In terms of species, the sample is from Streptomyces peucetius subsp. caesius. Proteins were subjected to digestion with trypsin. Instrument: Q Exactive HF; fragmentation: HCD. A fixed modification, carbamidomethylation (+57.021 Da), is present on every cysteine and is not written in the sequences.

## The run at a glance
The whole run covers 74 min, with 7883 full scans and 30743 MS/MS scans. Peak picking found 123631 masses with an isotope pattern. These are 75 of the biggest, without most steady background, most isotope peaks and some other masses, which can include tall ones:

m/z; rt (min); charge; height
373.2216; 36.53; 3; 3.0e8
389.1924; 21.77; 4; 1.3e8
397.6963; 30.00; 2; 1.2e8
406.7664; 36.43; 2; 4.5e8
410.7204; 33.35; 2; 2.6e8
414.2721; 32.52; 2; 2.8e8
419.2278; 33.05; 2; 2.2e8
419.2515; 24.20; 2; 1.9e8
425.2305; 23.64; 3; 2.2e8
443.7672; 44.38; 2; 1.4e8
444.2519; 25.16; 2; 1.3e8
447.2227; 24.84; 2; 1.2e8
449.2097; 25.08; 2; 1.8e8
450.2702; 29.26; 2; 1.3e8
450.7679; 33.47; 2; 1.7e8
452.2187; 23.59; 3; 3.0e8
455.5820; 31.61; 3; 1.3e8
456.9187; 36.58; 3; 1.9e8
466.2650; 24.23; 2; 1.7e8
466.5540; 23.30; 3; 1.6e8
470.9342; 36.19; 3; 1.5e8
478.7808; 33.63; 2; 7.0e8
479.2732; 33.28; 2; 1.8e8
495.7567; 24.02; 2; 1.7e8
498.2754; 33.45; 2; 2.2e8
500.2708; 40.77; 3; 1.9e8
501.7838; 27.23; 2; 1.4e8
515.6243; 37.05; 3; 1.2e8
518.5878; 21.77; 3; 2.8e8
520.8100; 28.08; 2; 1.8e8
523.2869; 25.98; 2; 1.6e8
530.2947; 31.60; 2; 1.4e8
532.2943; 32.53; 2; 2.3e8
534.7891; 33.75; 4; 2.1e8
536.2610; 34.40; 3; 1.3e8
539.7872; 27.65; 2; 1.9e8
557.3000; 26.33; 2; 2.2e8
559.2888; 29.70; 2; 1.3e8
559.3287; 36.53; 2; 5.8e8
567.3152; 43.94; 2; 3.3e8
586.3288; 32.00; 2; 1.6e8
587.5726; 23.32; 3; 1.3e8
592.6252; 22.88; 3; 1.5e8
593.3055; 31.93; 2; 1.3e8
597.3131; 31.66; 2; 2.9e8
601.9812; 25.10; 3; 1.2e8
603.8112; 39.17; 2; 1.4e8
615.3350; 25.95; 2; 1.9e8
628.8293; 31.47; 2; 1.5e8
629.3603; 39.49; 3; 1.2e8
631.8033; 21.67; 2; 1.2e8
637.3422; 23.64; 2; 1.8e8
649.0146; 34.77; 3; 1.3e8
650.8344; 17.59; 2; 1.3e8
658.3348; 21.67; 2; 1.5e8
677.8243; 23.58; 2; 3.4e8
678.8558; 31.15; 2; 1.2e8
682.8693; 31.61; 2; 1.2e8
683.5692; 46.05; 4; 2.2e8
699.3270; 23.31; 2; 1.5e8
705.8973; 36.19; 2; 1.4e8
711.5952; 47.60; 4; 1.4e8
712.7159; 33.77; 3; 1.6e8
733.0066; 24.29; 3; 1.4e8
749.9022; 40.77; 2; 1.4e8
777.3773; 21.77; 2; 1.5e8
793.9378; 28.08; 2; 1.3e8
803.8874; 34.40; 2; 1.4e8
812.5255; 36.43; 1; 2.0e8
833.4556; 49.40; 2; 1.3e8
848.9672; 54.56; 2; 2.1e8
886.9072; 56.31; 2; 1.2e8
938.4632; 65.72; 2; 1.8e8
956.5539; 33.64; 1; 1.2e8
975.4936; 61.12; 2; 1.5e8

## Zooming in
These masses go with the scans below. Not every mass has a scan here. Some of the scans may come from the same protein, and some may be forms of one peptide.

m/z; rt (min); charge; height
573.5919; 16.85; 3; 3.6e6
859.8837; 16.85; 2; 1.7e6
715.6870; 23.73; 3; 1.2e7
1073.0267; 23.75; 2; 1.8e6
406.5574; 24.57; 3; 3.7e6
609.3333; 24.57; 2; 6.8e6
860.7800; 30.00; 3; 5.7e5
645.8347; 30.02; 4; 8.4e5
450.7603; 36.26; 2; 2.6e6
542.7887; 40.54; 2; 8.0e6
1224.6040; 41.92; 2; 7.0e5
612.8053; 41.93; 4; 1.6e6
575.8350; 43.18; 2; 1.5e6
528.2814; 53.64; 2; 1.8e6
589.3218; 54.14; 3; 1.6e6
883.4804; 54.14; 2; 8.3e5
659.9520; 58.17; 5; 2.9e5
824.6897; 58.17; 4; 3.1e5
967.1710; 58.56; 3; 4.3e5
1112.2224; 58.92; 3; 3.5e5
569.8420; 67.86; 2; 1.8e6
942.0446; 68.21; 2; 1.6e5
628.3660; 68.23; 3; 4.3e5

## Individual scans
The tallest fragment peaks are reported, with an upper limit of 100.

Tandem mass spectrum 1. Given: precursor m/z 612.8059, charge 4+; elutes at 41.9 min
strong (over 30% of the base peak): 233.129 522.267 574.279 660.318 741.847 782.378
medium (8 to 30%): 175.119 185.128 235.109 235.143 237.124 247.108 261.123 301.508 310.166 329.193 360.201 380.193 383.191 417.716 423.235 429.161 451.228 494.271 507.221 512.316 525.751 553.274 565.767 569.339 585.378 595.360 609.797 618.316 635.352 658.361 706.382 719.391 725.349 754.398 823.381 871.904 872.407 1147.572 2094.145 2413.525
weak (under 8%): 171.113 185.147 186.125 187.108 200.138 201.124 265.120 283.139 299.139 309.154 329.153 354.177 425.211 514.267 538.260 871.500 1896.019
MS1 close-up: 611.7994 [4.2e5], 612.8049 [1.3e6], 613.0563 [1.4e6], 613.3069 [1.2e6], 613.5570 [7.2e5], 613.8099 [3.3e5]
Assignment: IAPPGGAAAPYYTAPSEDFSRPGR (confidence 99%)
Fragment matches: 175.119: y1, 185.128: b2, 233.129: int(PY-CO), 235.109: int(FS), 237.124: int(YT-CO), 247.108: int(YT-H2O), 261.123: int(PY), 265.120: int(YT), 283.139: int(PGGA), 309.154: int(PPGG), 329.193: y3, 354.177: int(PGGAA), 360.201: y6++, 380.193: int(PPGGA), 383.191: y10+++, 417.716: y7++, 425.211: int(PGGAAA), 429.161: int(PSED), 451.228: int(PPGGAA), 525.751: y9++, 565.767: y10-NH3++, 574.279: y10++, 609.797: y11++, 635.352: b8, 660.318: y12++, 706.382: b9, 719.391: y6, 741.847: y13++, 823.381: y14++, 871.904: y15++, 872.407: y15++ 13C

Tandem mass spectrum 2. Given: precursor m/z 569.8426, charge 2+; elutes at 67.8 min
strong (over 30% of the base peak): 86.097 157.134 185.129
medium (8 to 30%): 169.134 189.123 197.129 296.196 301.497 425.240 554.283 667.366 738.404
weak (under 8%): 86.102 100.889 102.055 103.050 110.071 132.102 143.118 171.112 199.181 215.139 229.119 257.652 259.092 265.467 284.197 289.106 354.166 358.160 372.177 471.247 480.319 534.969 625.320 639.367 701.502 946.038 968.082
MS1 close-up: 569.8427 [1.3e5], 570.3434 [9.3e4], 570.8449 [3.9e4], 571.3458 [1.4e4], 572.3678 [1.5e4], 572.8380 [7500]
Assignment: ALVPVVEELLG (confidence 60%); else none of these (confidence 40%)
Fragment matches: 86.097: imm(L/I), 102.055: imm(E), 157.134: a2, 169.134: int(VP-CO), 171.112: y2-H2O, 185.129: b2, 189.123: y2, 197.129: int(VP), 229.119: int(VE), 259.092: int(EE), 284.197: b3, 296.196: int(VPV), 354.166: int(EEL-H2O), 358.160: int(VEE), 372.177: int(EEL), 425.240: int(PVVE), 471.247: int(VEEL), 480.319: b5, 554.283: int(PVVEE), 667.366: int(PVVEEL)

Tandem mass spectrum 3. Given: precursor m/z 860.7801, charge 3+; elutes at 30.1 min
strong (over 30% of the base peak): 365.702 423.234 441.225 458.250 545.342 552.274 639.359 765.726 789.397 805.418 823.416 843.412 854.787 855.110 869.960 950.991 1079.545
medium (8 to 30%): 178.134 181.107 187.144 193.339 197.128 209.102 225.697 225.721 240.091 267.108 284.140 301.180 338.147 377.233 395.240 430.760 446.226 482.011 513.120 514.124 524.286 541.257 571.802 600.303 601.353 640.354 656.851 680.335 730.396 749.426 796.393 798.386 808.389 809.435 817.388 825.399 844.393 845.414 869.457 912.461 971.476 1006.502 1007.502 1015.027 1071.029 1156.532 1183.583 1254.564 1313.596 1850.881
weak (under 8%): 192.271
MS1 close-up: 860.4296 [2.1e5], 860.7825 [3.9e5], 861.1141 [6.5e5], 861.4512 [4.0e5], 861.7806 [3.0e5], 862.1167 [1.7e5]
Assignment: LTAHEQYKPAEIGPTVDENGVRR (confidence 99%)
Fragment matches: 181.107: int(AH-CO), 187.144: a2, 197.128: b2-H2O, 209.102: int(AH), 267.108: int(HE), 301.180: y5++, 338.147: int(AHE), 365.702: y6++, 395.240: a4, 423.234: b4, 524.286: a5, 552.274: b5, 571.802: y10++, 600.303: y11++, 601.353: y5, 656.851: y12++, 680.335: b6, 730.396: y6, 789.397: y21+++, 805.418: y15++, 825.399: b7-H2O, 843.412: b7, 845.414: y7, 854.787: prec-H2O+++, 855.110: prec-NH3+++, 869.457: y16++, 869.960: y16++ 13C, 950.991: y17++, 971.476: b8, 1006.502: y18-NH3++, 1015.027: y18++, 1071.029: y19-NH3++, 1079.545: y19++, 1183.583: y21++

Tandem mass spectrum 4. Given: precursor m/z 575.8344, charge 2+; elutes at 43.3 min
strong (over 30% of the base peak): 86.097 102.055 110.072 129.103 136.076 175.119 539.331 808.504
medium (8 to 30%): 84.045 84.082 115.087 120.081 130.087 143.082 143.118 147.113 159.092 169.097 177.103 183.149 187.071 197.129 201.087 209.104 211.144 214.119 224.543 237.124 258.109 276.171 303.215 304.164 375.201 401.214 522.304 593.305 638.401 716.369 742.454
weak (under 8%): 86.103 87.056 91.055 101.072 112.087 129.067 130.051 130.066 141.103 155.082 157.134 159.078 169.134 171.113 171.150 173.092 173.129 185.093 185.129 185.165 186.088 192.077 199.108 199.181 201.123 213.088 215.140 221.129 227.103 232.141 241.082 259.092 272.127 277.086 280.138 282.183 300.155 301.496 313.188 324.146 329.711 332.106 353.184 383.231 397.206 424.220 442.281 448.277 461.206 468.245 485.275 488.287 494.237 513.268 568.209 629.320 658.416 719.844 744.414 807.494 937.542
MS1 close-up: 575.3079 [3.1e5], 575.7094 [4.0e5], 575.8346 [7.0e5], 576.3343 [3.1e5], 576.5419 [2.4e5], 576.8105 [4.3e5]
Assignment: AAAEGLVPPLGR (confidence 99%)
Fragment matches: 84.045: imm(E-H2O), 86.097: imm(L/I), 102.055: imm(E), 112.087: imm(R-NH3), 115.087: a2, 143.082: b2, 175.119: y1, 214.119: b3, 232.141: y2, 258.109: int(AEG), 272.127: int(AAE), 300.155: int(EGL), 442.281: y4, 485.275: a6, 513.268: b6, 522.304: y5-NH3, 539.331: y5, 638.401: y6, 808.504: y8, 937.542: y9

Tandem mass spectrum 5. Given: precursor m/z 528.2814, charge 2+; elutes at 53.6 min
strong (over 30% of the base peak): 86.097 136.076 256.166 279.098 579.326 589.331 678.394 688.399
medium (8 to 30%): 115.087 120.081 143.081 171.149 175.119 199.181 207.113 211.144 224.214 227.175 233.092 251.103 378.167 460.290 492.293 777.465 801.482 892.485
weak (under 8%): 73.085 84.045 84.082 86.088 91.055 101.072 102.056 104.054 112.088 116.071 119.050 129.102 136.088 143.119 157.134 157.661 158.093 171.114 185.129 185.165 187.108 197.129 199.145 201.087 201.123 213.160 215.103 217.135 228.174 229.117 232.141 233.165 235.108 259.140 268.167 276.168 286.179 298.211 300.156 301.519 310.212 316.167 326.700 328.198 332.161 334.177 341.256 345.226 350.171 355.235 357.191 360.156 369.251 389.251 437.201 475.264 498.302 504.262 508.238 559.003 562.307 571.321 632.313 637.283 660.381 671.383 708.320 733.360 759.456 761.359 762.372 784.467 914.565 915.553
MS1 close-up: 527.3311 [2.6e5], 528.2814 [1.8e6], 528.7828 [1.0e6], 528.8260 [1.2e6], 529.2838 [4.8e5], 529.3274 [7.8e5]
Assignment: YDVVSFLGR (confidence 99%)
Fragment matches: 86.097: imm(L/I), 112.088: imm(R-NH3), 120.081: imm(F), 136.076: imm(Y), 143.119: int(LG-CO), 158.093: y1-NH3, 171.114: int(LG), 171.149: int(VV-CO), 175.119: y1, 187.108: int(VS), 199.145: int(VV), 207.113: int(SF-CO), 215.103: int(DV), 232.141: y2, 235.108: int(SF), 251.103: a2, 268.167: int(VVS-H2O), 279.098: b2, 286.179: int(VVS), 316.167: int(VSF-H2O), 328.198: y3-NH3, 334.177: int(VSF), 345.226: y3, 350.171: a3, 360.156: b3-H2O, 378.167: b3, 475.264: y4-NH3, 492.293: y4, 579.326: y5, 660.381: y6-H2O, 678.394: y6, 759.456: y7-H2O, 777.465: y7, 892.485: y8
Probably mixed in: RAEFQEIAEAMMR, 3+, precursor 527.92. Ions: 357.191: b3, 437.201: y3, 508.238: y4, 632.313: b5, 637.283: y5, 708.320: y6, 761.359: b6

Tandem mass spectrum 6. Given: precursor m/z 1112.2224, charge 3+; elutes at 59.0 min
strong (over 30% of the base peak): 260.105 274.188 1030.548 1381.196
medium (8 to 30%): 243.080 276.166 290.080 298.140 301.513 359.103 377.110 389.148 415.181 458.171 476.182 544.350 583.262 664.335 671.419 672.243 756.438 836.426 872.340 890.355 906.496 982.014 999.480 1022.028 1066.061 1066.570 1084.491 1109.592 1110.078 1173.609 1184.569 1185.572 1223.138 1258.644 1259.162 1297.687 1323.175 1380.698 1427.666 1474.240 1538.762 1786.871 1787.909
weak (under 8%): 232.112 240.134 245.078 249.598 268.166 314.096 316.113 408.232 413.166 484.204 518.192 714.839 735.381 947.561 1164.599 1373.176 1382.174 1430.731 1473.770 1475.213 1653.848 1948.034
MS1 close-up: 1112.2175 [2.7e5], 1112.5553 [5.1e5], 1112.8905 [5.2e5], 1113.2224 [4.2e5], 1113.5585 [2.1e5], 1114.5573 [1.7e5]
Assignment: VCESVDEAVQSAPPGRIELIANYTAFQDVR (confidence 99%)
Fragment matches: 232.112: a2, 245.078: int(DE), 260.105: b2, 274.188: y2, 290.080: int(CE), 316.113: int(DEA), 359.103: int(CES-H2O), 377.110: int(CES), 389.148: b3, 408.232: int(PPGR), 415.181: int(VDEA), 458.171: b4-H2O, 476.182: b4, 664.335: y5, 735.381: y6, 836.426: y7, 872.340: b8-H2O, 890.355: b8, 982.014: y17++, 999.480: y8, 1022.028: y18-NH3++, 1030.548: y18++, 1066.061: y19++, 1066.570: y19++ 13C, 1109.592: y20++, 1164.599: y21-H2O++, 1173.609: y21++, 1184.569: y10, 1185.572: y10 13C, 1223.138: y22++, 1258.644: y23++, 1323.175: y24++, 1380.698: y25++, 1381.196: y25++ 13C, 1473.770: y27++

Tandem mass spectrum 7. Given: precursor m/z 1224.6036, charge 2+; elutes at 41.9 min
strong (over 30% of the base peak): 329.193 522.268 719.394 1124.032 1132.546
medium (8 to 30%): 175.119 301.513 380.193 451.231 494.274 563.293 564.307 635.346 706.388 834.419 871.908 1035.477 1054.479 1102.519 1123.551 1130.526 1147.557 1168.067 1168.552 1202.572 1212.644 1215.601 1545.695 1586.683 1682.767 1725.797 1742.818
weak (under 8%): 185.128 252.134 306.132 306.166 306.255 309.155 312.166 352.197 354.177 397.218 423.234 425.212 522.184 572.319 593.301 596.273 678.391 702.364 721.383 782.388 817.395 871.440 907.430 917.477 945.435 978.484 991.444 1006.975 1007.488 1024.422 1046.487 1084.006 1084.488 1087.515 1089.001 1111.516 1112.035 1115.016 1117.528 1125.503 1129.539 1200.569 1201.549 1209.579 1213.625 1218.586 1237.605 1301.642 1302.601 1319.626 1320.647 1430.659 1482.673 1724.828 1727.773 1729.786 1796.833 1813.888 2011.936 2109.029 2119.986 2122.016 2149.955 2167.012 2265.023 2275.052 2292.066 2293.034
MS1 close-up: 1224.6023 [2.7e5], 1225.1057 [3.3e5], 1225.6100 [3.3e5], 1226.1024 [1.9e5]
Same neutral mass as scan 1, at another charge and at about the same time. Shared peaks include scan 1's b2, b8, b9, y1, y3, y6 and y15++.
Assignment: IAPPGGAAAPYYTAPSEDFSRPGR (confidence 99%)
Fragment matches: 175.119: y1, 185.128: b2, 252.134: int(PPG), 309.155: int(PPGG), 312.166: y3-NH3, 329.193: y3, 354.177: int(PGGAA), 380.193: int(PPGGA), 425.212: int(PGGAAA), 451.231: int(PPGGAA), 564.307: b7, 572.319: y5, 596.273: int(PYYTA), 635.346: b8, 678.391: a9, 702.364: y6-NH3, 706.388: b9, 719.394: y6, 817.395: y7-NH3, 834.419: y7, 871.908: y15++, 907.430: y16++, 945.435: y8-H2O, 978.484: y18++, 1006.975: y19++, 1035.477: y20++, 1084.006: y21++, 1123.551: y22-H2O++, 1124.032: y22-NH3++, 1129.539: y10-H2O, 1130.526: y10-NH3, 1132.546: y22++, 1147.557: y10, 1168.067: y23++, 1200.569: y11-H2O, 1201.549: y11-NH3, 1215.601: prec-H2O++, 1218.586: y11, 1301.642: b14, 1302.601: y12-NH3, 1319.626: y12, 1482.673: y13, 1724.828: y15-H2O, 1725.797: y15-NH3, 1729.786: b18, 1742.818: y15, 1796.833: y16-NH3, 2119.986: b21, 2149.955: y21-NH3, 2167.012: y21

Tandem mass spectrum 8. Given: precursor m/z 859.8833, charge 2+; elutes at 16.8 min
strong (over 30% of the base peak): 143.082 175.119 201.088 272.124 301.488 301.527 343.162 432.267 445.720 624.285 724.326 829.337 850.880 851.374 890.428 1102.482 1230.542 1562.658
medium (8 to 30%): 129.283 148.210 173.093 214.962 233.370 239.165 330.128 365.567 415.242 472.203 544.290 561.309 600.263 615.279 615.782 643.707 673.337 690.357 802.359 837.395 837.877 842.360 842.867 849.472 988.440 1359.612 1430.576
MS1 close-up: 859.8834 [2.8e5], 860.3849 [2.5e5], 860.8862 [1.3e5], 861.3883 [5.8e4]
Assignment: AAEAEQNDAEEETRR (confidence 99%)
Fragment matches: 143.082: b2, 173.093: int(AE-CO), 175.119: y1, 201.088: int(AE), 272.124: b3, 330.128: int(EAE), 343.162: b4, 415.242: y3-NH3, 432.267: y3, 445.720: y7++, 472.203: b5, 544.290: y4-NH3, 561.309: y4, 600.263: b6, 615.279: y10-H2O++, 615.782: y10-H2O++ 13C, 624.285: y10++, 690.357: y5, 724.326: y12++, 829.337: b8, 850.880: prec-H2O++, 851.374: prec-NH3++, 890.428: y7, 988.440: y8-NH3, 1102.482: y9-NH3, 1230.542: y10-NH3

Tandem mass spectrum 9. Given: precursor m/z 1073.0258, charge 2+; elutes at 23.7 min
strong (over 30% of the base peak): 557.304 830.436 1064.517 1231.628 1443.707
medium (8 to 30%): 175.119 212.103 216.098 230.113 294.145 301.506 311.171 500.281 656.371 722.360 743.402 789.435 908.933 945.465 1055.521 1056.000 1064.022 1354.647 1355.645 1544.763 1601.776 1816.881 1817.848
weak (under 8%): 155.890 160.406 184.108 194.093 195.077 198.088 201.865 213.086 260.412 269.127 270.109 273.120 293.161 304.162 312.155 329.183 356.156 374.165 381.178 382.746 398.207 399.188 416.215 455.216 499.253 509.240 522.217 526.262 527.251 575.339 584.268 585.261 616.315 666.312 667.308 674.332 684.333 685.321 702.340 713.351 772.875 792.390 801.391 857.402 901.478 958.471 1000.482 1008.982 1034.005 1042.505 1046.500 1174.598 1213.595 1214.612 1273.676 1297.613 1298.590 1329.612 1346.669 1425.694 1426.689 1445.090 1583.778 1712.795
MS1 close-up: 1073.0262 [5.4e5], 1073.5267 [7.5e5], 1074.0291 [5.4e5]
Assignment: QTVSQGTPDGTKDSSVGPVER (confidence 99%)
Fragment matches: 175.119: y1, 198.088: int(SQ-H2O), 212.103: b2-H2O, 213.086: b2-NH3, 216.098: int(SQ), 230.113: b2, 270.109: int(PDG), 273.120: int(SQG), 304.162: y2, 311.171: b3-H2O, 312.155: b3-NH3, 329.183: b3, 374.165: int(SQGT), 398.207: b4-H2O, 399.188: b4-NH3, 416.215: b4, 499.253: int(PDGTK), 500.281: y4, 526.262: b5-H2O, 527.251: b5-NH3, 557.304: y5, 584.268: b6-NH3, 616.315: y12++, 656.371: y6, 684.333: b7-H2O, 685.321: b7-NH3, 702.340: b7, 713.351: y14-H2O++, 722.360: y14++, 743.402: y7, 772.875: y15++, 792.390: y16-H2O++, 801.391: y16++, 830.436: y8, 908.933: y18++, 945.465: y9, 958.471: y19++, 1000.482: y20-NH3++, 1008.982: y20++, 1064.022: prec-H2O++, 1064.517: prec-NH3++, 1174.598: y11, 1214.612: y12-NH3, 1231.628: y12, 1297.613: b13-H2O, 1298.590: b13-NH3, 1329.612: y13-NH3, 1346.669: y13, 1425.694: y14-H2O, 1426.689: y14-NH3, 1443.707: y14, 1544.763: y15, 1583.778: y16-H2O, 1601.776: y16, 1712.795: y17-NH3, 1816.881: y18

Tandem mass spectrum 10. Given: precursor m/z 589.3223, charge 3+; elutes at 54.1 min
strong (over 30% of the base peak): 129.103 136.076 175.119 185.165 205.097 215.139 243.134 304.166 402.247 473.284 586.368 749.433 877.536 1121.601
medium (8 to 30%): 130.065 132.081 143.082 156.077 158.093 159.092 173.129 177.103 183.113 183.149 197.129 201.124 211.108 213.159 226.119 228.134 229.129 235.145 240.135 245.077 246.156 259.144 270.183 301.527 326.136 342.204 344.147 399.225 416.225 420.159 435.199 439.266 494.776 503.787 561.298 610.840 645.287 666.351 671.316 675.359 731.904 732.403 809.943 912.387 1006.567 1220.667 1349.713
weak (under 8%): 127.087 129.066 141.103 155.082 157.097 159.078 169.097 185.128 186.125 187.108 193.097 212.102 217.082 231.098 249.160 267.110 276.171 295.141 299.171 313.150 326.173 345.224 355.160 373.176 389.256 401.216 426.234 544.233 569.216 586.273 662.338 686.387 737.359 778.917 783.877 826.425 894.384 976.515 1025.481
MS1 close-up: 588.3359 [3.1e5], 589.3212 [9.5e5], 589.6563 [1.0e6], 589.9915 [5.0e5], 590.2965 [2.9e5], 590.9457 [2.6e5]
Assignment: FGVIEVDEKYLAGVAR (confidence 99%)
Fragment matches: 129.066: int(AG), 129.103: int(GV-CO), 136.076: imm(Y), 157.097: int(GV), 158.093: y1-NH3, 175.119: y1, 177.103: a2, 185.128: int(LA), 185.165: int(VI-CO), 205.097: b2, 213.159: int(VI), 215.139: int(IE-CO), 217.082: int(DE-CO), 228.134: int(AGV), 229.129: y2-NH3, 243.134: int(IE), 245.077: int(DE), 246.156: y2, 270.183: int(GVI), 276.171: a3, 299.171: int(AGVA), 304.166: b3, 326.136: int(EVD-H2O), 342.204: int(VIE), 344.147: int(EVD), 345.224: y3, 399.225: int(GVIE), 402.247: y4, 439.266: y8++, 473.284: y5, 494.776: y9-H2O++, 503.787: y9++, 561.298: y10++, 586.368: y6, 610.840: y11++, 666.351: y12-H2O++, 675.359: y12++, 731.904: y13++, 732.403: y7-NH3, 749.433: y7, 809.943: y15++, 877.536: y8, 1006.567: y9, 1121.601: y10, 1220.667: y11, 1349.713: y12
Probably mixed in: DCHGVLTELVTSATEH, 3+, precursor 590.28. Ions: 156.077: y1, 569.216: b5, 645.287: y6, 912.387: b8, 1025.481: b9

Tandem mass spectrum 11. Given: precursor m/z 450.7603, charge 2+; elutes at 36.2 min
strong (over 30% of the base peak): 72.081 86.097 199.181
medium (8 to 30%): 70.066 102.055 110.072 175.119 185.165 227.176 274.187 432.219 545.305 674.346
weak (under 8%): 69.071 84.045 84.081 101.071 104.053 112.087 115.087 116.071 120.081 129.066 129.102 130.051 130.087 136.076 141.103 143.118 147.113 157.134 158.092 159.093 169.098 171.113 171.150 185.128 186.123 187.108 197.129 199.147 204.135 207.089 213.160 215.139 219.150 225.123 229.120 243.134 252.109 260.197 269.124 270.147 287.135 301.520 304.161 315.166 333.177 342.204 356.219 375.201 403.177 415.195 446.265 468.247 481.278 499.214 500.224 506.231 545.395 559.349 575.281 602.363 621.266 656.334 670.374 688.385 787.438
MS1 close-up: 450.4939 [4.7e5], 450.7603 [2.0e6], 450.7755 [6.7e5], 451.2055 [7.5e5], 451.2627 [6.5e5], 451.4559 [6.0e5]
Assignment: LLELGAER (confidence 99%)
Fragment matches: 84.045: imm(E-H2O), 86.097: imm(L/I), 101.071: int(GA-CO), 102.055: imm(E), 112.087: imm(R-NH3), 129.066: int(GA), 143.118: int(LG-CO), 158.092: y1-NH3, 171.113: int(LG), 175.119: y1, 199.181: a2, 215.139: int(LE-CO), 225.123: int(LE-H2O), 227.176: b2, 243.134: int(LE), 287.135: y2-NH3, 304.161: y2, 356.219: b3, 375.201: y3, 415.195: y4-NH3, 432.219: y4, 545.305: y5, 656.334: y6-H2O, 674.346: y6, 787.438: y7

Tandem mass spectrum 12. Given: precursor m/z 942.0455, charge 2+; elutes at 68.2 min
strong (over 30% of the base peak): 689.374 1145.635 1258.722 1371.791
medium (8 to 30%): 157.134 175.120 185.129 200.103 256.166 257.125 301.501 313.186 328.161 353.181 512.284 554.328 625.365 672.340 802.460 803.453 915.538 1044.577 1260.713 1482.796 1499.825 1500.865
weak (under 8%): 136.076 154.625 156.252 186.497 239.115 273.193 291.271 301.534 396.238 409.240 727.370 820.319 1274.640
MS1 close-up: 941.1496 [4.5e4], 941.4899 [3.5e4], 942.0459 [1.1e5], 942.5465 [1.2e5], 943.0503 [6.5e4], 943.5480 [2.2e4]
Assignment: ALAQQLLTELLPFAGAAR (confidence 99%)
Fragment matches: 157.134: a2, 175.120: y1, 185.129: b2, 200.103: int(AQ), 256.166: b3, 257.125: int(QQ), 313.186: int(LAQ), 328.161: int(AQQ), 512.284: b5, 625.365: b6, 672.340: y7-NH3, 689.374: y7, 802.460: y8, 915.538: y9, 1044.577: y10, 1145.635: y11, 1258.722: y12, 1371.791: y13

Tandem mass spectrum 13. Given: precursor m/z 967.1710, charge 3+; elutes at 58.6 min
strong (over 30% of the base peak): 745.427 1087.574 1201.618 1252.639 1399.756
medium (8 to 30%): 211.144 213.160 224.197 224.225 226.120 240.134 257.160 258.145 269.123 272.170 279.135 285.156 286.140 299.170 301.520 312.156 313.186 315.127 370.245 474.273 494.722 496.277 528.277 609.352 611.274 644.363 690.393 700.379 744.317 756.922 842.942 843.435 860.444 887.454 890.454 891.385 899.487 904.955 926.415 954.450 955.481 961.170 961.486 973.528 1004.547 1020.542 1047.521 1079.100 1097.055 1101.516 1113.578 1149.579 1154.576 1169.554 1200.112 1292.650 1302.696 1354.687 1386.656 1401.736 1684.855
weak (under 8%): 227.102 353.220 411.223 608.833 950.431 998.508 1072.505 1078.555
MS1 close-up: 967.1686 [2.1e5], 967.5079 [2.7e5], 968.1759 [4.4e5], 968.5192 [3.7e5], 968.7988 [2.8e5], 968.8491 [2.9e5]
Assignment: GAGEGKEDFPILGDLPSKNIDTGLGLER isolated at M+1 (confidence 99%)
Fragment matches: 286.140: int(LGD), 313.186: int(PSK), 315.127: b4, 474.273: y4, 494.722: b10++, 496.277: int(PILGD), 611.274: b7-H2O, 644.363: y6, 700.379: y13++, 744.317: b8, 745.427: y7, 756.922: y14++, 842.942: y16++, 843.435: y8-NH3, 860.444: y8, 891.385: b9, 899.487: y17++, 961.170: prec-NH3+++, 973.528: y9, 1004.547: y19++, 1087.574: y10, 1101.516: b11, 1200.112: y22++, 1302.696: y12, 1386.656: b14, 1399.756: y13, 1684.855: y16

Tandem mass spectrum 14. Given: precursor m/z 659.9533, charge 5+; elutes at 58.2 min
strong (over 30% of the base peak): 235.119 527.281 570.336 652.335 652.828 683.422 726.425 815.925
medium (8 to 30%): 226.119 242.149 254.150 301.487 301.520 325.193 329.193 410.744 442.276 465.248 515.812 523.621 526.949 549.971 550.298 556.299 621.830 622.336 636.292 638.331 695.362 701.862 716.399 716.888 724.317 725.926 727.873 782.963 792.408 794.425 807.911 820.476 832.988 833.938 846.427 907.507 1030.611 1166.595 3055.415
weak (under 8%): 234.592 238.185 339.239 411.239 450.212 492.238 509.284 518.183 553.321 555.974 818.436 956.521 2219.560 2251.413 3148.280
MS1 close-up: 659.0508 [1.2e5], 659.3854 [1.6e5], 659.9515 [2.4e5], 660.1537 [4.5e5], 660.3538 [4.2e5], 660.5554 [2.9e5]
Assignment: RPAPSWVLSGDHVIDPHGSAWPIHLQLPGR (confidence 99%)
Fragment matches: 235.119: int(PH), 242.149: int(LQ), 325.193: b3, 329.193: y3, 410.744: y7++, 442.276: y4, 450.212: int(PHGSA), 465.248: int(DHVI), 509.284: b5, 515.812: y9++, 523.621: y14+++, 555.974: y15+++, 570.336: y5, 636.292: int(PHGSAW), 638.331: int(PAPSWV), 652.335: b12++, 683.422: y6, 695.362: b6, 701.862: b13++, 716.399: y13++, 794.425: b7, 815.925: b15++, 820.476: y7, 907.507: b8, 1030.611: y9, 1166.595: b11

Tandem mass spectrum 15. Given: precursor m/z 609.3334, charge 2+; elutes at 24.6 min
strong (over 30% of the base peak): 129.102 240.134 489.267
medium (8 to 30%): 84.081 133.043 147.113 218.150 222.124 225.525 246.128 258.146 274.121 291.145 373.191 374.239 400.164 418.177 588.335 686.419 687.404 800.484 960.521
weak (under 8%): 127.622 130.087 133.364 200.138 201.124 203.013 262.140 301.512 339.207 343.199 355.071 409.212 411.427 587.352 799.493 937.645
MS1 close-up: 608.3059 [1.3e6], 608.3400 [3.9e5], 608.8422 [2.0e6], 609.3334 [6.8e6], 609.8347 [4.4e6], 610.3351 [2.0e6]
Assignment: EKCIVVN[Deamidated]GVAK (confidence 98%)
Fragment matches: 84.081: imm(K-NH3), 129.102: y1-H2O, 130.087: y1-NH3, 133.043: imm(C(cam)), 147.113: y1, 200.138: y2-H2O, 201.124: y2-NH3, 218.150: y2, 240.134: b2-H2O, 246.128: int(CI-CO), 258.146: b2, 274.121: int(CI), 373.191: int(CIV), 374.239: y4, 400.164: b3-H2O, 418.177: b3, 489.267: y5, 588.335: y6, 687.404: y7, 800.484: y8, 960.521: y9

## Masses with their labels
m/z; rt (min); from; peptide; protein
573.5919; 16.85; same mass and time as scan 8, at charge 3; AAEAEQNDAEEETRR; -
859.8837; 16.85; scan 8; AAEAEQNDAEEETRR; -
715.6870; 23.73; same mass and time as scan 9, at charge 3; QTVSQGTPDGTKDSSVGPVER; -
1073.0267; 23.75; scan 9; QTVSQGTPDGTKDSSVGPVER; -
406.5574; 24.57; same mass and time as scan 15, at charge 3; EKCIVVN[Deamidated]GVAK; -
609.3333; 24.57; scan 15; EKCIVVN[Deamidated]GVAK; -
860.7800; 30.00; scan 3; LTAHEQYKPAEIGPTVDENGVRR; -
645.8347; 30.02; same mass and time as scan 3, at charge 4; LTAHEQYKPAEIGPTVDENGVRR; -
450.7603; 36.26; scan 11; LLELGAER; -
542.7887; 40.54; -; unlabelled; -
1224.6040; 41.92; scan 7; IAPPGGAAAPYYTAPSEDFSRPGR; -
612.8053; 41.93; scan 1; IAPPGGAAAPYYTAPSEDFSRPGR; -
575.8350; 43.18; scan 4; AAAEGLVPPLGR; -
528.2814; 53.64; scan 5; YDVVSFLGR; murT
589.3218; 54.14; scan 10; FGVIEVDEKYLAGVAR; murT
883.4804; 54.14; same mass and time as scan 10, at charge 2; FGVIEVDEKYLAGVAR; murT
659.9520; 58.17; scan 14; RPAPSWVLSGDHVIDPHGSAWPIHLQLPGR; murT
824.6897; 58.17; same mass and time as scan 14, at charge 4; RPAPSWVLSGDHVIDPHGSAWPIHLQLPGR; murT
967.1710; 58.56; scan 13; GAGEGKEDFPILGDLPSKNIDTGLGLER isolated at M+1; -
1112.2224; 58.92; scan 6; VCESVDEAVQSAPPGRIELIANYTAFQDVR; murT
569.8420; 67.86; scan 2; ALVPVVEELLG (uncertain); -
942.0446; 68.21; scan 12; ALAQQLLTELLPFAGAAR; -
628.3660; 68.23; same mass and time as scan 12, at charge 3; ALAQQLLTELLPFAGAAR; -

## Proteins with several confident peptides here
- Scans 5, 6, 10 and 14: 4 peptides of Lipid II isoglutaminyl synthase (glutamine-hydrolyzing) subunit MurT (murT, A0ABY6I485). These scans cover residues 110-125, 224-253, 290-298 and 378-407 of its 412 residues.